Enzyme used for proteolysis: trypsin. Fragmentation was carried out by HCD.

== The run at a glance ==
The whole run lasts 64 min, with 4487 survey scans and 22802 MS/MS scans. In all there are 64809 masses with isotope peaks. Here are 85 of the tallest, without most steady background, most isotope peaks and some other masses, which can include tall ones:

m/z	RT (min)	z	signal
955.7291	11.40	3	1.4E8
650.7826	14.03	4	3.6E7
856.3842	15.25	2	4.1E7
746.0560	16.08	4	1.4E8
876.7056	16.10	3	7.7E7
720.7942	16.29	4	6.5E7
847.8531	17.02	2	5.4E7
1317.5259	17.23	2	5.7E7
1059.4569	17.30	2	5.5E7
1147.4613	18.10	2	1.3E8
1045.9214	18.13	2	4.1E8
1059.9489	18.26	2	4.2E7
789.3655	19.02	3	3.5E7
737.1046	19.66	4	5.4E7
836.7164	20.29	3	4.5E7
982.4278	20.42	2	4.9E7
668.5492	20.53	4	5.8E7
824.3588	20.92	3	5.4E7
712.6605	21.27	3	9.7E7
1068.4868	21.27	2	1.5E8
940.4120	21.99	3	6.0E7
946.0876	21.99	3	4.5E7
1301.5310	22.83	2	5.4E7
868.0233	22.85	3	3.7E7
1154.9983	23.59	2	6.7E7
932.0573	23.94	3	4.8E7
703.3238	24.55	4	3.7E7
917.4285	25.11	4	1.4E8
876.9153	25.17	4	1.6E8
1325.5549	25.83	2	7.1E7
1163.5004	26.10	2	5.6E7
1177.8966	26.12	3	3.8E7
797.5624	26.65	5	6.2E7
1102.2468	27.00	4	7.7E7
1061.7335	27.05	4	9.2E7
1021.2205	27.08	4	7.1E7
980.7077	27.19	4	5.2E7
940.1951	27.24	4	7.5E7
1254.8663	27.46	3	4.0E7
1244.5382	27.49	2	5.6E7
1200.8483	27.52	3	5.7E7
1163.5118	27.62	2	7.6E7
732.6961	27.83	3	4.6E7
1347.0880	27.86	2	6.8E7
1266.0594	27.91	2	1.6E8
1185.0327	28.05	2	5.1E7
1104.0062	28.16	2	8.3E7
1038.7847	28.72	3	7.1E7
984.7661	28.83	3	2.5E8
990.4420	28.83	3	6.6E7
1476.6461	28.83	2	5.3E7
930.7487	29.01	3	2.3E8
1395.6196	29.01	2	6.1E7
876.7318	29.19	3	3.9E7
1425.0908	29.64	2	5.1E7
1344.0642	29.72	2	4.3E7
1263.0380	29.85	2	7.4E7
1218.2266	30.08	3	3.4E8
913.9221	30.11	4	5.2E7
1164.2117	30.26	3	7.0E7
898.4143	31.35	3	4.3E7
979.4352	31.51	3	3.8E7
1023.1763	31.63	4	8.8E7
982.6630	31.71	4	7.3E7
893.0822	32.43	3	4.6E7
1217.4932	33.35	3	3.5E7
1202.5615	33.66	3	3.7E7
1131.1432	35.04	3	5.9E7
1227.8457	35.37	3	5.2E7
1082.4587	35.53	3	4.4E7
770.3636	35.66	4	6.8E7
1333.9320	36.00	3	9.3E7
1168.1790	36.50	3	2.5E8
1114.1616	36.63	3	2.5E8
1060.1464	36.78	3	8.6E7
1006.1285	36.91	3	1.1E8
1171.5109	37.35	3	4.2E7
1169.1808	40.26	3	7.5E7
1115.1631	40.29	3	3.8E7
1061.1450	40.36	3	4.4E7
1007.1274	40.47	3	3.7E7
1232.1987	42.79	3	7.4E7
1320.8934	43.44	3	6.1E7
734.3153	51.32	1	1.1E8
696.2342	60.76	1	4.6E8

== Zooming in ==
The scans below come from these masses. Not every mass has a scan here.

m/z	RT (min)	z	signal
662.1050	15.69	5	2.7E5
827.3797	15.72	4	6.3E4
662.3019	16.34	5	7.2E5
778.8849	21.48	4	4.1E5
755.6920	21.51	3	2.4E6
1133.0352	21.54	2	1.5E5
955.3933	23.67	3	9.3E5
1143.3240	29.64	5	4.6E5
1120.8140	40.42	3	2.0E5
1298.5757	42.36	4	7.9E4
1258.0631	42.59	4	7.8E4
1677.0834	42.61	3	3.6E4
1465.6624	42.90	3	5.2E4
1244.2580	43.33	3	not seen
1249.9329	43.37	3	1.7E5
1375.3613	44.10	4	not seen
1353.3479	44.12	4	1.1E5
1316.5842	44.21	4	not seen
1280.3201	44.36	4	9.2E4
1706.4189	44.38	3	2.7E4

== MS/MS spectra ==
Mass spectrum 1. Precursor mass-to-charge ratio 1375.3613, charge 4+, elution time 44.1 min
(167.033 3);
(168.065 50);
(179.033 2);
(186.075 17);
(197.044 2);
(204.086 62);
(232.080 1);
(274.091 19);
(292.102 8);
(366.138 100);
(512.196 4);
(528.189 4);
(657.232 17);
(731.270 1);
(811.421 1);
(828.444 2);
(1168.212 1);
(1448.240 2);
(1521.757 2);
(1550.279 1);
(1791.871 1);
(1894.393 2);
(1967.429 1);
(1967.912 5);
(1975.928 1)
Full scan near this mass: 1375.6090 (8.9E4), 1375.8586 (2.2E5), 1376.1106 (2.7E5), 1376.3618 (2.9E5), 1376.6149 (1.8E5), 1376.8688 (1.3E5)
Match: unassigned

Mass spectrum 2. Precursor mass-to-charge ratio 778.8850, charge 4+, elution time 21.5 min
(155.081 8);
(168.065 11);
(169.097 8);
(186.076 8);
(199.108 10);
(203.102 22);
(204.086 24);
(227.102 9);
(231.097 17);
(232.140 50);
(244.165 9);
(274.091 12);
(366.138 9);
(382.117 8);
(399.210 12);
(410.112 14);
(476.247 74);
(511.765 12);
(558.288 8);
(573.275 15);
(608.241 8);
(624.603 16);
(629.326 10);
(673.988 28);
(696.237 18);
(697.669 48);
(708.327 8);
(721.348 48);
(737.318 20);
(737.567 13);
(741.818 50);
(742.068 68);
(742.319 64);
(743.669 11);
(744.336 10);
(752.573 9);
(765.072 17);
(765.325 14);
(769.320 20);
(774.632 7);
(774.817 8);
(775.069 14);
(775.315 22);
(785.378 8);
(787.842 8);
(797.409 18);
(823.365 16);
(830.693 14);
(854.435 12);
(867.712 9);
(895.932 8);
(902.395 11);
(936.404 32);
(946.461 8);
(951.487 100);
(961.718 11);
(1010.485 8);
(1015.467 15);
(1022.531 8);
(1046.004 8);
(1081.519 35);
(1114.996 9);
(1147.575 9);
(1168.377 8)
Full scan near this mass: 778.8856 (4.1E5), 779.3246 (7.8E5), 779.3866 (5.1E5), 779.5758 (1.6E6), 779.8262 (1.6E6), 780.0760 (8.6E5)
Match: TEGAAEAK[Carbamidomethyl]AEPPKAPEQEQAAPGPAAGGEAPK 20%; alternatively TEGAAEAKAE[Carbamidomethyl]PPKAPEQEQAAPGPAAGGEAPK 10%; alternatively TEGAAE[Carbamidomethyl]AKAEPPKAPEQEQAAPGPAAGGEAPK 10%
Fragment matches (first sequence):
(155.081 8) = int. PG;
(168.065 11) = ?;
(169.097 8) = int. AP;
(186.076 8) = ?;
(199.108 10) = int. EP-28;
(203.102 22) = a2;
(204.086 24) = ?;
(227.102 9) = int. EP;
(231.097 17) = b2;
(232.140 50) = ?;
(244.165 9) = y2;
(274.091 12) = ?;
(366.138 9) = ?;
(382.117 8) = ?;
(399.210 12) = y9^2;
(410.112 14) = ?;
(476.247 74) = y11^2;
(511.765 12) = y12^2;
(558.288 8) = y6;
(573.275 15) = ?;
(608.241 8) = ?;
(624.603 16) = ?;
(629.326 10) = y7;
(673.988 28) = b19^3;
(696.237 18) = ?;
(697.669 48) = b20^3;
(708.327 8) = ?;
(721.348 48) = b21^3;
(737.318 20) = ?;
(737.567 13) = ?;
(741.818 50) = ?;
(742.068 68) = ?;
(742.319 64) = ?;
(743.669 11) = ?;
(744.336 10) = ?;
(752.573 9) = ?;
(765.072 17) = ?;
(765.325 14) = ?;
(769.320 20) = ?;
(774.632 7) = prec-17^4;
(774.817 8) = ?;
(775.069 14) = ?;
(775.315 22) = ?;
(785.378 8) = ?;
(787.842 8) = ?;
(797.409 18) = y9;
(823.365 16) = ?;
(830.693 14) = ?;
(854.435 12) = y10;
(867.712 9) = ?;
(895.932 8) = ?;
(902.395 11) = ?;
(936.404 32) = ?;
(946.461 8) = b18^2;
(951.487 100) = y11;
(961.718 11) = ?;
(1010.485 8) = b19^2;
(1015.467 15) = b10;
(1022.531 8) = y12;
(1046.004 8) = b20^2;
(1081.519 35) = b21^2;
(1114.996 9) = ?;
(1147.575 9) = ?;
(1168.377 8) = ?

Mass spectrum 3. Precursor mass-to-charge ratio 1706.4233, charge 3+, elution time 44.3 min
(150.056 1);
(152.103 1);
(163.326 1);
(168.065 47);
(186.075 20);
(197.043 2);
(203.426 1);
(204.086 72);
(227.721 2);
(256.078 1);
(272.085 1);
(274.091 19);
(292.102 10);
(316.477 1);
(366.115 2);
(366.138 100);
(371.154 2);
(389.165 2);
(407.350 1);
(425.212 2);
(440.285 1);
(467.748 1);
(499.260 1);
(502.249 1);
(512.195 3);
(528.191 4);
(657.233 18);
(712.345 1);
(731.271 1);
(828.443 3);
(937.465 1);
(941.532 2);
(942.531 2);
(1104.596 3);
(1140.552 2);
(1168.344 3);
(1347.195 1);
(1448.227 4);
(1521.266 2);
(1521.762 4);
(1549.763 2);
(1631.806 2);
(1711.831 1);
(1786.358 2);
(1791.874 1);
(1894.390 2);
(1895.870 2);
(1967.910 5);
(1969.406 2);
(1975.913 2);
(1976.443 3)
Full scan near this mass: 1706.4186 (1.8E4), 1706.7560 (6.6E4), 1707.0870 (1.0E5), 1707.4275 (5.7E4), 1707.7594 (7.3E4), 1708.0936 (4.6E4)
Match: SDSVILNVLYGPDAPTISPLN[Glycan:HexNAc5Hex6Fuc1NeuAc1]TSYR 90%
Fragment matches:
(150.056 1) = ?;
(152.103 1) = ?;
(163.326 1) = ?;
(168.065 47) = HexNAc-2H2O oxonium;
(186.075 20) = HexNAc-H2O oxonium;
(197.043 2) = ?;
(203.426 1) = ?;
(204.086 72) = HexNAc oxonium;
(227.721 2) = ?;
(256.078 1) = ?;
(272.085 1) = b3-18;
(274.091 19) = NeuAc-H2O oxonium;
(292.102 10) = NeuAc oxonium;
(316.477 1) = ?;
(366.115 2) = ?;
(366.138 100) = HexHexNAc oxonium;
(371.154 2) = b4-18;
(389.165 2) = b4;
(407.350 1) = ?;
(425.212 2) = y3;
(440.285 1) = int. VILN;
(467.748 1) = ?;
(499.260 1) = ?;
(502.249 1) = b5;
(512.195 3) = HexHexNAcFuc oxonium;
(528.191 4) = Hex2HexNAc oxonium;
(657.233 18) = HexHexNAcNeuAc oxonium;
(712.345 1) = b7-17;
(731.271 1) = ?;
(828.443 3) = b8;
(937.465 1) = y8;
(941.532 2) = b9;
(942.531 2) = b9 13C;
(1104.596 3) = b10;
(1140.552 2) = ?;
(1168.344 3) = ?;
(1347.195 1) = ?;
(1448.227 4) = Y1^2;
(1521.266 2) = Y1+Fuc^2;
(1521.762 4) = Y1+Fuc^2 13C;
(1549.763 2) = Y2^2;
(1631.806 2) = ?;
(1711.831 1) = Y4^2;
(1786.358 2) = ?;
(1791.874 1) = ?;
(1894.390 2) = ?;
(1895.870 2) = ?;
(1967.910 5) = ?;
(1969.406 2) = ?;
(1975.913 2) = ?;
(1976.443 3) = ?

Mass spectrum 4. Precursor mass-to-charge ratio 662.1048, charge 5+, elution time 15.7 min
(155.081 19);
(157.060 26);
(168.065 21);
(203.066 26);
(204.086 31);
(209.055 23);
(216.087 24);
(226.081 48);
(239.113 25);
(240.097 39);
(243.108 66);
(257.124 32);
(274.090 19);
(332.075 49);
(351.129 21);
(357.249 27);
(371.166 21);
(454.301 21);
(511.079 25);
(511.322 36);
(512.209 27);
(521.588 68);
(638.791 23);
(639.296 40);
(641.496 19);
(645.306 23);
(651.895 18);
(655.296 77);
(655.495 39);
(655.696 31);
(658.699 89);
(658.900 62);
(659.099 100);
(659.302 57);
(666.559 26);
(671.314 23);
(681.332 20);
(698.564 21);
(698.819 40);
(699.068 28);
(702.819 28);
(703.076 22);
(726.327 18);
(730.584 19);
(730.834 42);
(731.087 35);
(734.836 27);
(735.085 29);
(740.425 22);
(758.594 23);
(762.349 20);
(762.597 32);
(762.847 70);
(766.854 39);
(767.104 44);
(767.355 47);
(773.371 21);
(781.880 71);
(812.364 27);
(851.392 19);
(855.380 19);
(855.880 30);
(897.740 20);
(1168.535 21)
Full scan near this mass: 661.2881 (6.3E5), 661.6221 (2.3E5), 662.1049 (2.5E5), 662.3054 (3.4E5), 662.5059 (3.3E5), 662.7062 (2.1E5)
Match: NQQQQQGNNHTNGTGHPGNQDSSHTQGPPLK 90%
Fragment matches:
(155.081 19) = ?;
(157.060 26) = ?;
(168.065 21) = ?;
(203.066 26) = ?;
(204.086 31) = ?;
(209.055 23) = ?;
(216.087 24) = ?;
(226.081 48) = b2-17;
(239.113 25) = ?;
(240.097 39) = ?;
(243.108 66) = b2;
(257.124 32) = ?;
(274.090 19) = ?;
(332.075 49) = ?;
(351.129 21) = ?;
(357.249 27) = y3;
(371.166 21) = b3;
(454.301 21) = y4;
(511.079 25) = ?;
(511.322 36) = y5;
(512.209 27) = int. PGNQD;
(521.588 68) = y15^3;
(638.791 23) = ?;
(639.296 40) = y30^5;
(641.496 19) = ?;
(645.306 23) = ?;
(651.895 18) = ?;
(655.296 77) = ?;
(655.495 39) = ?;
(655.696 31) = ?;
(658.699 89) = prec-17^5;
(658.900 62) = prec-17^5 13C;
(659.099 100) = prec-17^5 13C2;
(659.302 57) = prec-17^5 13C3;
(666.559 26) = ?;
(671.314 23) = ?;
(681.332 20) = ?;
(698.564 21) = ?;
(698.819 40) = ?;
(699.068 28) = ?;
(702.819 28) = ?;
(703.076 22) = ?;
(726.327 18) = ?;
(730.584 19) = ?;
(730.834 42) = ?;
(731.087 35) = ?;
(734.836 27) = ?;
(735.085 29) = ?;
(740.425 22) = y7;
(758.594 23) = ?;
(762.349 20) = ?;
(762.597 32) = ?;
(762.847 70) = ?;
(766.854 39) = ?;
(767.104 44) = ?;
(767.355 47) = ?;
(773.371 21) = y15-17^2;
(781.880 71) = y15^2;
(812.364 27) = b7;
(851.392 19) = y25^3;
(855.380 19) = ?;
(855.880 30) = ?;
(897.740 20) = ?;
(1168.535 21) = ?

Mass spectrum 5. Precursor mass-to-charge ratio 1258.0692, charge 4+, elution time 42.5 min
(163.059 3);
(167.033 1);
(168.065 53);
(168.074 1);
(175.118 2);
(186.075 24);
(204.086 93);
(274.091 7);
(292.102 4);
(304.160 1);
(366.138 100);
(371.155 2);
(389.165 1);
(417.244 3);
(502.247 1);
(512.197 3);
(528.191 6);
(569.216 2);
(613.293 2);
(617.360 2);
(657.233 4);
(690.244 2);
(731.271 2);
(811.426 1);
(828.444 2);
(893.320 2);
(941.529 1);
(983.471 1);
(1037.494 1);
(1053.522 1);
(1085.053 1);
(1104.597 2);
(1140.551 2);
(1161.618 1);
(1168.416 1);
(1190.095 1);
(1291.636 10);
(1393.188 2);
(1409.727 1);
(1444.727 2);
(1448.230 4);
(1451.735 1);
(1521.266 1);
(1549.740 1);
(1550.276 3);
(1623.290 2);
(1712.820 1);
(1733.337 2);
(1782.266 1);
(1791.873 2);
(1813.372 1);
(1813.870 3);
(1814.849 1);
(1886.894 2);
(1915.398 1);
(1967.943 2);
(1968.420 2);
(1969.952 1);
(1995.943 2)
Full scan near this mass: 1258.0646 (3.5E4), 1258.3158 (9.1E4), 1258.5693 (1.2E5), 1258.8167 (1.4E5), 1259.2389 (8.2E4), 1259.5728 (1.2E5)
Match: SDSVILNVLYGPDAPTISPLNTSYR with an N-glycan of about 2337 Da, composition not settled 90%
Fragment matches:
(163.059 3) = ?;
(167.033 1) = ?;
(168.065 53) = HexNAc-2H2O oxonium;
(168.074 1) = ?;
(175.118 2) = y1;
(186.075 24) = HexNAc-H2O oxonium;
(204.086 93) = HexNAc oxonium;
(274.091 7) = ?;
(292.102 4) = ?;
(304.160 1) = ?;
(366.138 100) = HexHexNAc oxonium;
(371.155 2) = b4-18;
(389.165 1) = b4;
(417.244 3) = ?;
(502.247 1) = b5;
(512.197 3) = HexHexNAcFuc oxonium;
(528.191 6) = Hex2HexNAc oxonium;
(569.216 2) = ?;
(613.293 2) = ?;
(617.360 2) = ?;
(657.233 4) = ?;
(690.244 2) = ?;
(731.271 2) = ?;
(811.426 1) = b8-17;
(828.444 2) = b8;
(893.320 2) = ?;
(941.529 1) = b9;
(983.471 1) = ?;
(1037.494 1) = ?;
(1053.522 1) = ?;
(1085.053 1) = ?;
(1104.597 2) = b10;
(1140.551 2) = ?;
(1161.618 1) = b11;
(1168.416 1) = ?;
(1190.095 1) = ?;
(1291.636 10) = ?;
(1393.188 2) = ?;
(1409.727 1) = ?;
(1444.727 2) = b14;
(1448.230 4) = Y1^2;
(1451.735 1) = ?;
(1521.266 1) = Y1+Fuc^2;
(1549.740 1) = ?;
(1550.276 3) = ?;
(1623.290 2) = ?;
(1712.820 1) = ?;
(1733.337 2) = ?;
(1782.266 1) = ?;
(1791.873 2) = ?;
(1813.372 1) = ?;
(1813.870 3) = ?;
(1814.849 1) = ?;
(1886.894 2) = ?;
(1915.398 1) = ?;
(1967.943 2) = ?;
(1968.420 2) = ?;
(1969.952 1) = ?;
(1995.943 2) = ?

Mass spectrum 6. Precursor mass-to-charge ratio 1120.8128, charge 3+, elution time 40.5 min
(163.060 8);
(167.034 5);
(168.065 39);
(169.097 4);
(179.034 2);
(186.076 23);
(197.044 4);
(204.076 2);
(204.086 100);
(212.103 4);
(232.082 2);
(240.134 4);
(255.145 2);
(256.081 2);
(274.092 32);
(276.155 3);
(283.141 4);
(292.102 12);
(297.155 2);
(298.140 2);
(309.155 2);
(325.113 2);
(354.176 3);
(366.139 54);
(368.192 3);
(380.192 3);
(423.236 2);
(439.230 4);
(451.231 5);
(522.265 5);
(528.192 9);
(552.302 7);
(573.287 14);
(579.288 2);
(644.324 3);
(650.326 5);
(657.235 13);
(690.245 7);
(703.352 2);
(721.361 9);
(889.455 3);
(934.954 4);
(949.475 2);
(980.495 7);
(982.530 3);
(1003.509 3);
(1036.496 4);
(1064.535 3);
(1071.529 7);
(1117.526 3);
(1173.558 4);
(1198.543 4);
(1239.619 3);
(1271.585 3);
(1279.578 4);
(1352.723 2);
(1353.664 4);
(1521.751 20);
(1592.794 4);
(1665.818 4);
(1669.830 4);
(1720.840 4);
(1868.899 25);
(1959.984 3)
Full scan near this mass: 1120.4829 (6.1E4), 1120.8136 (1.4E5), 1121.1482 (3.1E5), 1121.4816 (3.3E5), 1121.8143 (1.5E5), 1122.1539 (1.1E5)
Match: none found

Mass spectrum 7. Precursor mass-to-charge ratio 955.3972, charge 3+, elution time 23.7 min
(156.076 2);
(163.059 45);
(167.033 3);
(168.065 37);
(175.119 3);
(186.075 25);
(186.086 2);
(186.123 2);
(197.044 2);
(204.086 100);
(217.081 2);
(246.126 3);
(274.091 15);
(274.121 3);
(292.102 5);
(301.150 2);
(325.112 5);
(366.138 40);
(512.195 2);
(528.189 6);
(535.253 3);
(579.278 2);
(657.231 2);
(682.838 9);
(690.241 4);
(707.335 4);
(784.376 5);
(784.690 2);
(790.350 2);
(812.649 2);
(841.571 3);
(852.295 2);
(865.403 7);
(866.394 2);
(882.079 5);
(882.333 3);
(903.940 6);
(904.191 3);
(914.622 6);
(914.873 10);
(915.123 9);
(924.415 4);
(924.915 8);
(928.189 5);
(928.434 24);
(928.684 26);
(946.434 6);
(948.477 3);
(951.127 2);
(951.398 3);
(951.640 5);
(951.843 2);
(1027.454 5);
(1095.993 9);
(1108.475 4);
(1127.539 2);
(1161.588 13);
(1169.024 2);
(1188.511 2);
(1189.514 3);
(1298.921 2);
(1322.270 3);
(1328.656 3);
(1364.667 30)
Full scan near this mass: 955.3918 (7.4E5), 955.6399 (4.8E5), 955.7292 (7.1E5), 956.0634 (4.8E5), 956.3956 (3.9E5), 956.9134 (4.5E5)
Match: NVTAQIC[Carbamidomethyl]IDK carrying about 1703 Da of N-glycan of unsettled composition 90%
Fragment matches:
(156.076 2) = ?;
(163.059 45) = ?;
(167.033 3) = ?;
(168.065 37) = HexNAc-2H2O oxonium;
(175.119 3) = ?;
(186.075 25) = HexNAc-H2O oxonium;
(186.086 2) = ?;
(186.123 2) = a2;
(197.044 2) = ?;
(204.086 100) = HexNAc oxonium;
(217.081 2) = ?;
(246.126 3) = int. IC[Carbamidomethyl]-28;
(274.091 15) = ?;
(274.121 3) = int. IC[Carbamidomethyl];
(292.102 5) = ?;
(301.150 2) = int. TAQ;
(325.112 5) = ?;
(366.138 40) = HexHexNAc oxonium;
(512.195 2) = ?;
(528.189 6) = Hex2HexNAc oxonium;
(535.253 3) = y4;
(579.278 2) = ?;
(657.231 2) = ?;
(682.838 9) = Y1^2;
(690.241 4) = ?;
(707.335 4) = ?;
(784.376 5) = Y2^2;
(784.690 2) = ?;
(790.350 2) = ?;
(812.649 2) = ?;
(841.571 3) = ?;
(852.295 2) = ?;
(865.403 7) = Y3^2;
(866.394 2) = ?;
(882.079 5) = ?;
(882.333 3) = ?;
(903.940 6) = ?;
(904.191 3) = ?;
(914.622 6) = ?;
(914.873 10) = ?;
(915.123 9) = ?;
(924.415 4) = ?;
(924.915 8) = ?;
(928.189 5) = ?;
(928.434 24) = ?;
(928.684 26) = ?;
(946.434 6) = Y4^2;
(948.477 3) = y8;
(951.127 2) = ?;
(951.398 3) = ?;
(951.640 5) = ?;
(951.843 2) = ?;
(1027.454 5) = Y5^2;
(1095.993 9) = ?;
(1108.475 4) = ?;
(1127.539 2) = ?;
(1161.588 13) = Y0;
(1169.024 2) = ?;
(1188.511 2) = ?;
(1189.514 3) = ?;
(1298.921 2) = ?;
(1322.270 3) = ?;
(1328.656 3) = ?;
(1364.667 30) = Y1

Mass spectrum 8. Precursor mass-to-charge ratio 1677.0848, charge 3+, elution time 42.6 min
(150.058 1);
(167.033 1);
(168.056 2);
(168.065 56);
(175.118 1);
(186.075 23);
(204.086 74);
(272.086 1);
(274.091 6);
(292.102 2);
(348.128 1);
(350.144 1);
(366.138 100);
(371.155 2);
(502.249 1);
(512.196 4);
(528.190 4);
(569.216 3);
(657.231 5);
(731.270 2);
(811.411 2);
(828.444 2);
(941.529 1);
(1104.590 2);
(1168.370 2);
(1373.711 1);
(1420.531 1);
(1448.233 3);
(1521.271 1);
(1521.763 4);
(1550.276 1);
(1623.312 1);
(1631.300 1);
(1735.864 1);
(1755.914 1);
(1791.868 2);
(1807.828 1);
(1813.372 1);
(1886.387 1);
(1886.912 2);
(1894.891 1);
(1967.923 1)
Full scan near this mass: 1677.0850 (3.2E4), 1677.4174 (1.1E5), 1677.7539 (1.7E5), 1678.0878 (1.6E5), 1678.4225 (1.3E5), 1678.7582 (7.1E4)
Match: SDSVILNVLYGPDAPTISPLNTSYR, glycosylated (about 2337 Da of glycan, composition uncertain) 90%
Fragment matches:
(150.058 1) = ?;
(167.033 1) = ?;
(168.056 2) = ?;
(168.065 56) = HexNAc-2H2O oxonium;
(175.118 1) = y1;
(186.075 23) = HexNAc-H2O oxonium;
(204.086 74) = HexNAc oxonium;
(272.086 1) = b3-18;
(274.091 6) = ?;
(292.102 2) = ?;
(348.128 1) = ?;
(350.144 1) = ?;
(366.138 100) = HexHexNAc oxonium;
(371.155 2) = b4-18;
(502.249 1) = b5;
(512.196 4) = HexHexNAcFuc oxonium;
(528.190 4) = Hex2HexNAc oxonium;
(569.216 3) = ?;
(657.231 5) = ?;
(731.270 2) = ?;
(811.411 2) = b8-17;
(828.444 2) = b8;
(941.529 1) = b9;
(1104.590 2) = b10;
(1168.370 2) = ?;
(1373.711 1) = ?;
(1420.531 1) = ?;
(1448.233 3) = Y1^2;
(1521.271 1) = Y1+Fuc^2;
(1521.763 4) = Y1+Fuc^2 13C;
(1550.276 1) = ?;
(1623.312 1) = ?;
(1631.300 1) = ?;
(1735.864 1) = ?;
(1755.914 1) = b17;
(1791.868 2) = ?;
(1807.828 1) = ?;
(1813.372 1) = ?;
(1886.387 1) = ?;
(1886.912 2) = ?;
(1894.891 1) = ?;
(1967.923 1) = ?

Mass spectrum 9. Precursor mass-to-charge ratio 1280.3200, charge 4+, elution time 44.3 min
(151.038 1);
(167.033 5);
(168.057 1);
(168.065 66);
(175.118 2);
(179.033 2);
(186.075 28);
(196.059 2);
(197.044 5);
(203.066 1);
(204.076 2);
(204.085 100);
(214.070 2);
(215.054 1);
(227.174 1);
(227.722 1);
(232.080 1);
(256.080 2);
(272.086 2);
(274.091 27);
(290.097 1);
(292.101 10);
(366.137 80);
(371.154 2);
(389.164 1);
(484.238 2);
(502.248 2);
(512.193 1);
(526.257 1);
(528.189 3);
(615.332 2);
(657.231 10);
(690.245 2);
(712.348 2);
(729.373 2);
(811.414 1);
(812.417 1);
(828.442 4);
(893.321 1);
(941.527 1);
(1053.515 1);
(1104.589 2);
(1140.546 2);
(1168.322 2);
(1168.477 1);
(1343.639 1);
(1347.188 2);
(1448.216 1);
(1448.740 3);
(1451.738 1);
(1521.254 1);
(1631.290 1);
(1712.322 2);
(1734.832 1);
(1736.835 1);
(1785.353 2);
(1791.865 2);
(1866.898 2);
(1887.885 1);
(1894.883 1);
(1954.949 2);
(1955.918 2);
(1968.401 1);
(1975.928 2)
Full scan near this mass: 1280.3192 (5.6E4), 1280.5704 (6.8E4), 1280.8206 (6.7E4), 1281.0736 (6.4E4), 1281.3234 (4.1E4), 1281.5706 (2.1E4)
Match: SDSVILNVLYGPDAPTISPLN[Glycan:HexNAc5Hex6Fuc1NeuAc1]TSYR selected as M+1 90%
Fragment matches:
(151.038 1) = ?;
(167.033 5) = ?;
(168.057 1) = ?;
(168.065 66) = HexNAc-2H2O oxonium;
(175.118 2) = y1;
(179.033 2) = ?;
(186.075 28) = HexNAc-H2O oxonium;
(196.059 2) = ?;
(197.044 5) = ?;
(203.066 1) = b2;
(204.076 2) = ?;
(204.085 100) = HexNAc oxonium;
(214.070 2) = ?;
(215.054 1) = ?;
(227.174 1) = int. IL;
(227.722 1) = ?;
(232.080 1) = ?;
(256.080 2) = ?;
(272.086 2) = b3-18;
(274.091 27) = NeuAc-H2O oxonium;
(290.097 1) = b3;
(292.101 10) = NeuAc oxonium;
(366.137 80) = HexHexNAc oxonium;
(371.154 2) = b4-18;
(389.164 1) = b4;
(484.238 2) = b5-18;
(502.248 2) = b5;
(512.193 1) = HexHexNAcFuc oxonium;
(526.257 1) = y4;
(528.189 3) = Hex2HexNAc oxonium;
(615.332 2) = b6;
(657.231 10) = HexHexNAcNeuAc oxonium;
(690.245 2) = ?;
(712.348 2) = b7-17;
(729.373 2) = b7;
(811.414 1) = b8-17;
(812.417 1) = b8-17 13C;
(828.442 4) = b8;
(893.321 1) = ?;
(941.527 1) = b9;
(1053.515 1) = ?;
(1104.589 2) = b10;
(1140.546 2) = ?;
(1168.322 2) = ?;
(1168.477 1) = ?;
(1343.639 1) = ?;
(1347.188 2) = ?;
(1448.216 1) = Y1^2;
(1448.740 3) = ?;
(1451.738 1) = ?;
(1521.254 1) = Y1+Fuc^2;
(1631.290 1) = ?;
(1712.322 2) = ?;
(1734.832 1) = y16-17;
(1736.835 1) = ?;
(1785.353 2) = ?;
(1791.865 2) = ?;
(1866.898 2) = ?;
(1887.885 1) = ?;
(1894.883 1) = ?;
(1954.949 2) = ?;
(1955.918 2) = ?;
(1968.401 1) = ?;
(1975.928 2) = ?

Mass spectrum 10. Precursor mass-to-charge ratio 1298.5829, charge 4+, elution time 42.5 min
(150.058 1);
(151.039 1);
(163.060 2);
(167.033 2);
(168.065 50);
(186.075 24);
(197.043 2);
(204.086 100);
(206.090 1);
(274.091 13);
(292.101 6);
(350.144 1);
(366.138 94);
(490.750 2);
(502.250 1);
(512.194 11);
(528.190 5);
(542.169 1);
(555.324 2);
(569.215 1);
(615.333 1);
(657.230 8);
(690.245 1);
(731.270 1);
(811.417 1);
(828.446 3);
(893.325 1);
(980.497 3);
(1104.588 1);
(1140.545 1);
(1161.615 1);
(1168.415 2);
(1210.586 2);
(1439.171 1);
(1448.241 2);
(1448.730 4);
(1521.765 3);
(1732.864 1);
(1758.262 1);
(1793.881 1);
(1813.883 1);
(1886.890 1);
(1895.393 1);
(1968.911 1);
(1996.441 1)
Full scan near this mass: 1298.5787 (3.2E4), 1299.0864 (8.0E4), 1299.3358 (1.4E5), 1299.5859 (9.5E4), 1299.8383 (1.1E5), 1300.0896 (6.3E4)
Match: unknown

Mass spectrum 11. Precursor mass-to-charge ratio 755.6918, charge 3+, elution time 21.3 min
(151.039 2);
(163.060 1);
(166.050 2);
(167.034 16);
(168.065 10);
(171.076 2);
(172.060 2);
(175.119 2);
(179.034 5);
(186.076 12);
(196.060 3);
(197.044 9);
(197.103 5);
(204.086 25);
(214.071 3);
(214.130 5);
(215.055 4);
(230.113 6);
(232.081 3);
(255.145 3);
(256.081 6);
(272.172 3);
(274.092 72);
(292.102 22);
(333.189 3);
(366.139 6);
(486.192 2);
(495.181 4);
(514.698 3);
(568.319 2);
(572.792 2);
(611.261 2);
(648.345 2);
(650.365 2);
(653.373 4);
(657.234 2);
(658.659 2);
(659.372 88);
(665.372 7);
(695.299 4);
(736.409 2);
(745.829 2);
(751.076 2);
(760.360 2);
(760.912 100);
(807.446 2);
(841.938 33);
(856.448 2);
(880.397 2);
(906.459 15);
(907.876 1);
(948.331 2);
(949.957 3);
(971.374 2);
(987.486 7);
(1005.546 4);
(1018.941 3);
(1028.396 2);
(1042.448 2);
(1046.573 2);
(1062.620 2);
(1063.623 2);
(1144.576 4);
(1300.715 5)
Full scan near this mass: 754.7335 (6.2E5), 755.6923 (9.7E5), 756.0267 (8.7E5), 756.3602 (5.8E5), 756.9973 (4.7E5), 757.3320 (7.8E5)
Match: GRVPT[Glycan:O-HexNAc1Hex1NeuAc2]AAPPAQPR 90%
Fragment matches:
(151.039 2) = ?;
(163.060 1) = ?;
(166.050 2) = ?;
(167.034 16) = ?;
(168.065 10) = HexNAc-2H2O oxonium;
(171.076 2) = ?;
(172.060 2) = ?;
(175.119 2) = y1;
(179.034 5) = ?;
(186.076 12) = HexNAc-H2O oxonium;
(196.060 3) = ?;
(197.044 9) = ?;
(197.103 5) = b2-17;
(204.086 25) = HexNAc oxonium;
(214.071 3) = ?;
(214.130 5) = b2;
(215.055 4) = ?;
(230.113 6) = ?;
(232.081 3) = ?;
(255.145 3) = y2-17;
(256.081 6) = ?;
(272.172 3) = y2;
(274.092 72) = NeuAc-H2O oxonium;
(292.102 22) = NeuAc oxonium;
(333.189 3) = y6^2;
(366.139 6) = HexHexNAc oxonium;
(486.192 2) = ?;
(495.181 4) = ?;
(514.698 3) = ?;
(568.319 2) = y5;
(572.792 2) = ?;
(611.261 2) = ?;
(648.345 2) = y6-17;
(650.365 2) = ?;
(653.373 4) = b7;
(657.234 2) = HexHexNAcNeuAc oxonium;
(658.659 2) = ?;
(659.372 88) = Y0^2;
(665.372 7) = y6;
(695.299 4) = ?;
(736.409 2) = y7;
(745.829 2) = ?;
(751.076 2) = ?;
(760.360 2) = ?;
(760.912 100) = Y1^2;
(807.446 2) = y8;
(841.938 33) = ?;
(856.448 2) = ?;
(880.397 2) = ?;
(906.459 15) = ?;
(907.876 1) = ?;
(948.331 2) = ?;
(949.957 3) = ?;
(971.374 2) = ?;
(987.486 7) = ?;
(1005.546 4) = y10;
(1018.941 3) = ?;
(1028.396 2) = ?;
(1042.448 2) = ?;
(1046.573 2) = b11;
(1062.620 2) = ?;
(1063.623 2) = ?;
(1144.576 4) = ?;
(1300.715 5) = ?

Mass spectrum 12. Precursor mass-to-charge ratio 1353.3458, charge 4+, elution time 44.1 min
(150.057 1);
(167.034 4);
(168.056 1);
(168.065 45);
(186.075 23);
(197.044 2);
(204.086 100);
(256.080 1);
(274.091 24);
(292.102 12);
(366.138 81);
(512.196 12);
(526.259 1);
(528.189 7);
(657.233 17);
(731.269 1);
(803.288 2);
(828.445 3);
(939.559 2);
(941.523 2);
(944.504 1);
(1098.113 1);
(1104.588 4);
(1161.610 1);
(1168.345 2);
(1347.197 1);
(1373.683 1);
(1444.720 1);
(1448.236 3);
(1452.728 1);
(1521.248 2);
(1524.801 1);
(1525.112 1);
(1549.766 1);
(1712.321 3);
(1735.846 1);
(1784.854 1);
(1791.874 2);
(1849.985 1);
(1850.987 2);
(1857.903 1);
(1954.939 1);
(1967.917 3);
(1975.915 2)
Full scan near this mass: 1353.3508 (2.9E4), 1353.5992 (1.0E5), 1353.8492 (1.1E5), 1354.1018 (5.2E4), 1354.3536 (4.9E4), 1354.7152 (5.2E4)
Match: SDSVILNVLYGPDAPTISPLN[Glycan:HexNAc5Hex6Fuc1NeuAc2]TSYR selected as M+2 90%
Fragment matches:
(150.057 1) = ?;
(167.034 4) = ?;
(168.056 1) = ?;
(168.065 45) = HexNAc-2H2O oxonium;
(186.075 23) = HexNAc-H2O oxonium;
(197.044 2) = ?;
(204.086 100) = HexNAc oxonium;
(256.080 1) = ?;
(274.091 24) = NeuAc-H2O oxonium;
(292.102 12) = NeuAc oxonium;
(366.138 81) = HexHexNAc oxonium;
(512.196 12) = HexHexNAcFuc oxonium;
(526.259 1) = y4;
(528.189 7) = Hex2HexNAc oxonium;
(657.233 17) = HexHexNAcNeuAc oxonium;
(731.269 1) = ?;
(803.288 2) = ?;
(828.445 3) = b8;
(939.559 2) = ?;
(941.523 2) = b9;
(944.504 1) = ?;
(1098.113 1) = ?;
(1104.588 4) = b10;
(1161.610 1) = b11;
(1168.345 2) = ?;
(1347.197 1) = ?;
(1373.683 1) = b13;
(1444.720 1) = b14;
(1448.236 3) = Y1^2;
(1452.728 1) = ?;
(1521.248 2) = Y1+Fuc^2;
(1524.801 1) = ?;
(1525.112 1) = ?;
(1549.766 1) = Y2^2;
(1712.321 3) = ?;
(1735.846 1) = ?;
(1784.854 1) = ?;
(1791.874 2) = ?;
(1849.985 1) = ?;
(1850.987 2) = ?;
(1857.903 1) = ?;
(1954.939 1) = ?;
(1967.917 3) = ?;
(1975.915 2) = ?

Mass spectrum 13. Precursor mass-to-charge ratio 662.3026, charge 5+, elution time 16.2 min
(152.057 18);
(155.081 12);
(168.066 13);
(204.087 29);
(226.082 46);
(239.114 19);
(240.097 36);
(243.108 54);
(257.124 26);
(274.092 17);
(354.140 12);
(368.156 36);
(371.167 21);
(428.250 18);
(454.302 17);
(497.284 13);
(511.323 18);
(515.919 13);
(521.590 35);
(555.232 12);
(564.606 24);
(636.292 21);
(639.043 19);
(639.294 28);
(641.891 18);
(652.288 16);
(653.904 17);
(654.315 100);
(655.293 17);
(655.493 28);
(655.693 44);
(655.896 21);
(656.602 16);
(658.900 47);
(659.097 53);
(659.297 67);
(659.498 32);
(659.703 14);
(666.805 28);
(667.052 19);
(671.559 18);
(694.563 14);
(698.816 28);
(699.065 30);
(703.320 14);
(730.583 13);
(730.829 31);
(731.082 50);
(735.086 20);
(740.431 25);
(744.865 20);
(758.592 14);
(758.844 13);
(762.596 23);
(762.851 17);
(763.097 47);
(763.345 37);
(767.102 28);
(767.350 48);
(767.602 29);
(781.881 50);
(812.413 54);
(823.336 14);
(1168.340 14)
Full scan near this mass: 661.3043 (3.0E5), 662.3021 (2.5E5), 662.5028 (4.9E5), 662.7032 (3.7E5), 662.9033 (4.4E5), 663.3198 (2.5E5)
Match: NQQQQQGNNHTN[Deamidated]GTGHPGNQDSSHTQGPPLK 35%; alternatively NQQQQQGNN[Deamidated]HTNGTGHPGNQDSSHTQGPPLK 5%; alternatively NQQQQQGN[Deamidated]NHTNGTGHPGNQDSSHTQGPPLK 5%
Fragment matches (first sequence):
(152.057 18) = ?;
(155.081 12) = ?;
(168.066 13) = ?;
(204.087 29) = ?;
(226.082 46) = b2-17;
(239.114 19) = ?;
(240.097 36) = ?;
(243.108 54) = b2;
(257.124 26) = ?;
(274.092 17) = ?;
(354.140 12) = b3-17;
(368.156 36) = ?;
(371.167 21) = b3;
(428.250 18) = ?;
(454.302 17) = y4;
(497.284 13) = ?;
(511.323 18) = y5;
(515.919 13) = ?;
(521.590 35) = y15^3;
(555.232 12) = ?;
(564.606 24) = ?;
(636.292 21) = ?;
(639.043 19) = ?;
(639.294 28) = ?;
(641.891 18) = ?;
(652.288 16) = ?;
(653.904 17) = ?;
(654.315 100) = ?;
(655.293 17) = ?;
(655.493 28) = ?;
(655.693 44) = ?;
(655.896 21) = ?;
(656.602 16) = ?;
(658.900 47) = prec-17^5;
(659.097 53) = prec-17^5 13C;
(659.297 67) = prec-17^5 13C2;
(659.498 32) = prec-17^5 13C3;
(659.703 14) = ?;
(666.805 28) = ?;
(667.052 19) = ?;
(671.559 18) = ?;
(694.563 14) = ?;
(698.816 28) = ?;
(699.065 30) = ?;
(703.320 14) = ?;
(730.583 13) = ?;
(730.829 31) = ?;
(731.082 50) = ?;
(735.086 20) = ?;
(740.431 25) = y7;
(744.865 20) = ?;
(758.592 14) = ?;
(758.844 13) = ?;
(762.596 23) = ?;
(762.851 17) = ?;
(763.097 47) = ?;
(763.345 37) = ?;
(767.102 28) = ?;
(767.350 48) = ?;
(767.602 29) = ?;
(781.881 50) = y15^2;
(812.413 54) = ?;
(823.336 14) = ?;
(1168.340 14) = ?

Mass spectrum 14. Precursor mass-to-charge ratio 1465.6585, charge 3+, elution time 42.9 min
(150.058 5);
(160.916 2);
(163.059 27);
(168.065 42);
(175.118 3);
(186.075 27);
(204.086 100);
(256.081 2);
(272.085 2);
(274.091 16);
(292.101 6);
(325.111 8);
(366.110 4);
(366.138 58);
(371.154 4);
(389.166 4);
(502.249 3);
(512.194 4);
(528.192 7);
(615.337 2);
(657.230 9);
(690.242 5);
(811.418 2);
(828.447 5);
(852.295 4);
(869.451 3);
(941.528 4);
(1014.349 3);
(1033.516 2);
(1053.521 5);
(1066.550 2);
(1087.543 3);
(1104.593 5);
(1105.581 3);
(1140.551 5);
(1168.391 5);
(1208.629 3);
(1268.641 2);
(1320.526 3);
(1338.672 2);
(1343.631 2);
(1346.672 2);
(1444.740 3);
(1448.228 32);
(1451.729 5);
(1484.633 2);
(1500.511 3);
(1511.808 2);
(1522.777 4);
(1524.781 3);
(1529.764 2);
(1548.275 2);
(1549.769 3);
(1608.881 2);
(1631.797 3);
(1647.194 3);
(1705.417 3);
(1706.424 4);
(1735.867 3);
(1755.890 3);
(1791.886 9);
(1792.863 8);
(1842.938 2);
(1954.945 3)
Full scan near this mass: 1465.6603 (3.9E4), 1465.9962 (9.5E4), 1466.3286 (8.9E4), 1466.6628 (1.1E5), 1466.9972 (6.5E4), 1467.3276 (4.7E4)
Match: SDSVILNVLYGPDAPTISPLNTSYR with an N-glycan of about 1703 Da, composition not settled 90%
Fragment matches:
(150.058 5) = ?;
(160.916 2) = ?;
(163.059 27) = ?;
(168.065 42) = HexNAc-2H2O oxonium;
(175.118 3) = y1;
(186.075 27) = HexNAc-H2O oxonium;
(204.086 100) = HexNAc oxonium;
(256.081 2) = ?;
(272.085 2) = b3-18;
(274.091 16) = ?;
(292.101 6) = ?;
(325.111 8) = ?;
(366.110 4) = ?;
(366.138 58) = HexHexNAc oxonium;
(371.154 4) = b4-18;
(389.166 4) = b4;
(502.249 3) = b5;
(512.194 4) = ?;
(528.192 7) = Hex2HexNAc oxonium;
(615.337 2) = b6;
(657.230 9) = ?;
(690.242 5) = ?;
(811.418 2) = b8-17;
(828.447 5) = b8;
(852.295 4) = ?;
(869.451 3) = ?;
(941.528 4) = b9;
(1014.349 3) = ?;
(1033.516 2) = y9-17;
(1053.521 5) = ?;
(1066.550 2) = ?;
(1087.543 3) = y20-17^2;
(1104.593 5) = b10;
(1105.581 3) = ?;
(1140.551 5) = ?;
(1168.391 5) = ?;
(1208.629 3) = ?;
(1268.641 2) = ?;
(1320.526 3) = ?;
(1338.672 2) = ?;
(1343.631 2) = ?;
(1346.672 2) = Y0^2;
(1444.740 3) = b14;
(1448.228 32) = Y1^2;
(1451.729 5) = ?;
(1484.633 2) = ?;
(1500.511 3) = ?;
(1511.808 2) = ?;
(1522.777 4) = ?;
(1524.781 3) = ?;
(1529.764 2) = ?;
(1548.275 2) = ?;
(1549.769 3) = Y2^2;
(1608.881 2) = ?;
(1631.797 3) = ?;
(1647.194 3) = ?;
(1705.417 3) = ?;
(1706.424 4) = ?;
(1735.867 3) = ?;
(1755.890 3) = b17;
(1791.886 9) = ?;
(1792.863 8) = Y5^2;
(1842.938 2) = b18;
(1954.945 3) = ?

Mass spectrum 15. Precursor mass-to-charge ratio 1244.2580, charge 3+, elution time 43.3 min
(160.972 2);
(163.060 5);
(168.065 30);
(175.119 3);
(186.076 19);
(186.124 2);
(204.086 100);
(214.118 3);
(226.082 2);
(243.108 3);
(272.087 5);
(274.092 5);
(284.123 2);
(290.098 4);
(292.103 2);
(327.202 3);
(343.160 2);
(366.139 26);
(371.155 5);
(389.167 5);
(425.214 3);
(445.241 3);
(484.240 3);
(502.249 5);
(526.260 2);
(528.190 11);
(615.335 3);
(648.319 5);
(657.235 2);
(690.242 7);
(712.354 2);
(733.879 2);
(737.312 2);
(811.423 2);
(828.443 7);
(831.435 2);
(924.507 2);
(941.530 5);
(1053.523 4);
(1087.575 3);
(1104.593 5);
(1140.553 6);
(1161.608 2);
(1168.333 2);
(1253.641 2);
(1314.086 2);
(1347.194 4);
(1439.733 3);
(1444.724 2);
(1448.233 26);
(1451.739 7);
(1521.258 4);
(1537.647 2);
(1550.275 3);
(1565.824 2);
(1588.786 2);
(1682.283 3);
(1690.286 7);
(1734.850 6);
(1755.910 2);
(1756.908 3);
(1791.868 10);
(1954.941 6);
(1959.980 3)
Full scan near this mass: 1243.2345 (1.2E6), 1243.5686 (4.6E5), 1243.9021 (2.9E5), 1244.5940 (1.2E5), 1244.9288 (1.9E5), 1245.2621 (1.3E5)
Match: SDSVILNVLYGPDAPTISPLNTSYR with an N-glycan of about 1038 Da, composition not settled 90%
Fragment matches:
(160.972 2) = ?;
(163.060 5) = ?;
(168.065 30) = HexNAc-2H2O oxonium;
(175.119 3) = y1;
(186.076 19) = HexNAc-H2O oxonium;
(186.124 2) = int. NV-28;
(204.086 100) = HexNAc oxonium;
(214.118 3) = int. NV;
(226.082 2) = ?;
(243.108 3) = ?;
(272.087 5) = b3-18;
(274.092 5) = ?;
(284.123 2) = int. PDA;
(290.098 4) = b3;
(292.103 2) = ?;
(327.202 3) = int. LNV;
(343.160 2) = ?;
(366.139 26) = HexHexNAc oxonium;
(371.155 5) = b4-18;
(389.167 5) = b4;
(425.214 3) = y3;
(445.241 3) = ?;
(484.240 3) = b5-18;
(502.249 5) = b5;
(526.260 2) = y4;
(528.190 11) = Hex2HexNAc oxonium;
(615.335 3) = b6;
(648.319 5) = ?;
(657.235 2) = ?;
(690.242 7) = ?;
(712.354 2) = b7-17;
(733.879 2) = ?;
(737.312 2) = ?;
(811.423 2) = b8-17;
(828.443 7) = b8;
(831.435 2) = ?;
(924.507 2) = b9-17;
(941.530 5) = b9;
(1053.523 4) = ?;
(1087.575 3) = b10-17;
(1104.593 5) = b10;
(1140.553 6) = ?;
(1161.608 2) = b11;
(1168.333 2) = ?;
(1253.641 2) = ?;
(1314.086 2) = ?;
(1347.194 4) = ?;
(1439.733 3) = ?;
(1444.724 2) = b14;
(1448.233 26) = Y1^2;
(1451.739 7) = ?;
(1521.258 4) = Y1+Fuc^2;
(1537.647 2) = ?;
(1550.275 3) = ?;
(1565.824 2) = ?;
(1588.786 2) = y15;
(1682.283 3) = ?;
(1690.286 7) = ?;
(1734.850 6) = y16-17;
(1755.910 2) = b17;
(1756.908 3) = b17 13C;
(1791.868 10) = ?;
(1954.941 6) = ?;
(1959.980 3) = ?

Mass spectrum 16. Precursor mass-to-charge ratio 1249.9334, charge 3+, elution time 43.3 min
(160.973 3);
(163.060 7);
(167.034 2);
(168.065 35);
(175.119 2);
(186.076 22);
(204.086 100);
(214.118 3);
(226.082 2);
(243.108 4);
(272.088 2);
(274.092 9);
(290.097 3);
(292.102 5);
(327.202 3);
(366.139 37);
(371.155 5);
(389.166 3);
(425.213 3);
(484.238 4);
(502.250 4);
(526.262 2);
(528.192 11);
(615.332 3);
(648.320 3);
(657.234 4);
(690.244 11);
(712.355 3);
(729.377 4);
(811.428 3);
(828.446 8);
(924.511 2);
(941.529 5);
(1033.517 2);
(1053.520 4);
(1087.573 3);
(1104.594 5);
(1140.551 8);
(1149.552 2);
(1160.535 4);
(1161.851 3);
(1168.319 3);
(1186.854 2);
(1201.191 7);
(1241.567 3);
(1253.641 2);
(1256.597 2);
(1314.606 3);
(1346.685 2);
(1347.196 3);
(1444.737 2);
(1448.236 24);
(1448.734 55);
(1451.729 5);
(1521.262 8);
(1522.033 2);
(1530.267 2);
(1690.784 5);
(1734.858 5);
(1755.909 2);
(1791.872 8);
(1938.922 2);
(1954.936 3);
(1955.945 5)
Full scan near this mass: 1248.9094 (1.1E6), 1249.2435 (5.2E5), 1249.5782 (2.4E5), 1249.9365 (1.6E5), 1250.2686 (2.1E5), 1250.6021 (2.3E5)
Match: SDSVILNVLYGPDAPTISPLNTSYR carrying about 1054 Da of N-glycan of unsettled composition, taking the precursor as the M+1 isotope peak 90%
Fragment matches:
(160.973 3) = ?;
(163.060 7) = ?;
(167.034 2) = ?;
(168.065 35) = HexNAc-2H2O oxonium;
(175.119 2) = y1;
(186.076 22) = HexNAc-H2O oxonium;
(204.086 100) = HexNAc oxonium;
(214.118 3) = int. NV;
(226.082 2) = ?;
(243.108 4) = ?;
(272.088 2) = b3-18;
(274.092 9) = ?;
(290.097 3) = b3;
(292.102 5) = ?;
(327.202 3) = int. LNV;
(366.139 37) = HexHexNAc oxonium;
(371.155 5) = b4-18;
(389.166 3) = b4;
(425.213 3) = y3;
(484.238 4) = b5-18;
(502.250 4) = b5;
(526.262 2) = y4;
(528.192 11) = Hex2HexNAc oxonium;
(615.332 3) = b6;
(648.320 3) = ?;
(657.234 4) = ?;
(690.244 11) = ?;
(712.355 3) = b7-17;
(729.377 4) = b7;
(811.428 3) = b8-17;
(828.446 8) = b8;
(924.511 2) = b9-17;
(941.529 5) = b9;
(1033.517 2) = ?;
(1053.520 4) = ?;
(1087.573 3) = b10-17;
(1104.594 5) = b10;
(1140.551 8) = ?;
(1149.552 2) = ?;
(1160.535 4) = ?;
(1161.851 3) = ?;
(1168.319 3) = ?;
(1186.854 2) = ?;
(1201.191 7) = ?;
(1241.567 3) = ?;
(1253.641 2) = ?;
(1256.597 2) = ?;
(1314.606 3) = ?;
(1346.685 2) = Y0^2;
(1347.196 3) = Y0^2 13C;
(1444.737 2) = b14;
(1448.236 24) = Y1^2;
(1448.734 55) = Y1^2 13C;
(1451.729 5) = ?;
(1521.262 8) = ?;
(1522.033 2) = ?;
(1530.267 2) = ?;
(1690.784 5) = ?;
(1734.858 5) = ?;
(1755.909 2) = b17;
(1791.872 8) = ?;
(1938.922 2) = ?;
(1954.936 3) = ?;
(1955.945 5) = ?

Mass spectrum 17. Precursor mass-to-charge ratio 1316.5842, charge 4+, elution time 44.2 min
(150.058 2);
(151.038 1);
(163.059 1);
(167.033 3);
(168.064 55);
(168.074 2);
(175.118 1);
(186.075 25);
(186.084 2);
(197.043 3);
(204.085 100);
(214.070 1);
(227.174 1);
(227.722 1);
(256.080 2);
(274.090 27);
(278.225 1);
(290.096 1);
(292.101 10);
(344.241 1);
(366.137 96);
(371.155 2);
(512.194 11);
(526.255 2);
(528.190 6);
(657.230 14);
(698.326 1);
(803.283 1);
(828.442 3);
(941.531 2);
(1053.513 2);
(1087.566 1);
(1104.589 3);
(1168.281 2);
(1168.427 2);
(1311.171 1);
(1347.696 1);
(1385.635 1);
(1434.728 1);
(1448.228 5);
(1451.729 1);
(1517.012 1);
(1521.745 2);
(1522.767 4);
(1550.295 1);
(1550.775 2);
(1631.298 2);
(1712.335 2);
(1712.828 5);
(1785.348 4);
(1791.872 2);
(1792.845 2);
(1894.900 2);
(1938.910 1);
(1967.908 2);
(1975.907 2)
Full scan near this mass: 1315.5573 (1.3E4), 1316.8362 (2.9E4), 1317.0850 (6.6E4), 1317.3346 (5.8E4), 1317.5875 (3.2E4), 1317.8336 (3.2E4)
Match: SDSVILNVLYGPDAPTISPLNTSYR carrying about 2571 Da of N-glycan of unsettled composition 90%
Fragment matches:
(150.058 2) = ?;
(151.038 1) = ?;
(163.059 1) = ?;
(167.033 3) = ?;
(168.064 55) = HexNAc-2H2O oxonium;
(168.074 2) = ?;
(175.118 1) = y1;
(186.075 25) = HexNAc-H2O oxonium;
(186.084 2) = ?;
(197.043 3) = ?;
(204.085 100) = HexNAc oxonium;
(214.070 1) = ?;
(227.174 1) = int. IL;
(227.722 1) = ?;
(256.080 2) = ?;
(274.090 27) = NeuAc-H2O oxonium;
(278.225 1) = ?;
(290.096 1) = b3;
(292.101 10) = NeuAc oxonium;
(344.241 1) = ?;
(366.137 96) = HexHexNAc oxonium;
(371.155 2) = b4-18;
(512.194 11) = HexHexNAcFuc oxonium;
(526.255 2) = y4;
(528.190 6) = Hex2HexNAc oxonium;
(657.230 14) = HexHexNAcNeuAc oxonium;
(698.326 1) = ?;
(803.283 1) = ?;
(828.442 3) = b8;
(941.531 2) = b9;
(1053.513 2) = ?;
(1087.566 1) = b10-17;
(1104.589 3) = b10;
(1168.281 2) = ?;
(1168.427 2) = ?;
(1311.171 1) = ?;
(1347.696 1) = ?;
(1385.635 1) = ?;
(1434.728 1) = y13;
(1448.228 5) = Y1^2;
(1451.729 1) = ?;
(1517.012 1) = ?;
(1521.745 2) = ?;
(1522.767 4) = ?;
(1550.295 1) = ?;
(1550.775 2) = ?;
(1631.298 2) = ?;
(1712.335 2) = ?;
(1712.828 5) = ?;
(1785.348 4) = ?;
(1791.872 2) = ?;
(1792.845 2) = Y5^2;
(1894.900 2) = ?;
(1938.910 1) = ?;
(1967.908 2) = ?;
(1975.907 2) = ?

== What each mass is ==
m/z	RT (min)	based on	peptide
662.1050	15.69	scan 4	NQQQQQGNNHTNGTGHPGNQDSSHTQGPPLK
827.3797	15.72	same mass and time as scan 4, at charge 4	NQQQQQGNNHTNGTGHPGNQDSSHTQGPPLK
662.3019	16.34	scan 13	NQQQQQGNNHTN[Deamidated]GTGHPGNQDSSHTQGPPLK (only a guess)
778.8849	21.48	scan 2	TEGAAEAK[Carbamidomethyl]AEPPKAPEQEQAAPGPAAGGEAPK (only a guess)
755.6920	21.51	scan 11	GRVPT[Glycan:O-HexNAc1Hex1NeuAc2]AAPPAQPR
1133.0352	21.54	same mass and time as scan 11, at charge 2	GRVPT[Glycan:O-HexNAc1Hex1NeuAc2]AAPPAQPR
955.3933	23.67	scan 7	NVTAQIC[Carbamidomethyl]IDK with an N-glycan of about 1703 Da, composition not settled
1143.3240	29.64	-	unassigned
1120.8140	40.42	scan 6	unassigned
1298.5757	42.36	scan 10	unassigned
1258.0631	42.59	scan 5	SDSVILNVLYGPDAPTISPLNTSYR plus an N-glycan near 2337 Da; its composition is open
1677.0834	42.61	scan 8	SDSVILNVLYGPDAPTISPLNTSYR, glycosylated (about 2337 Da of glycan, composition uncertain)
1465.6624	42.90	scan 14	SDSVILNVLYGPDAPTISPLNTSYR carrying about 1703 Da of N-glycan of unsettled composition
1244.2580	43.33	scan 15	SDSVILNVLYGPDAPTISPLNTSYR plus an N-glycan near 1038 Da; its composition is open
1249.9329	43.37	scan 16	SDSVILNVLYGPDAPTISPLNTSYR plus an N-glycan near 1054 Da; its composition is open, taking the precursor as the M+1 isotope peak
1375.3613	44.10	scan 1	unassigned
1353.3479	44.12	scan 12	SDSVILNVLYGPDAPTISPLN[Glycan:HexNAc5Hex6Fuc1NeuAc2]TSYR selected as M+2
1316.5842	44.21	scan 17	SDSVILNVLYGPDAPTISPLNTSYR with an N-glycan of about 2571 Da, composition not settled
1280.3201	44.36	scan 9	SDSVILNVLYGPDAPTISPLN[Glycan:HexNAc5Hex6Fuc1NeuAc1]TSYR selected as M+1
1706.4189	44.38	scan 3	SDSVILNVLYGPDAPTISPLN[Glycan:HexNAc5Hex6Fuc1NeuAc1]TSYR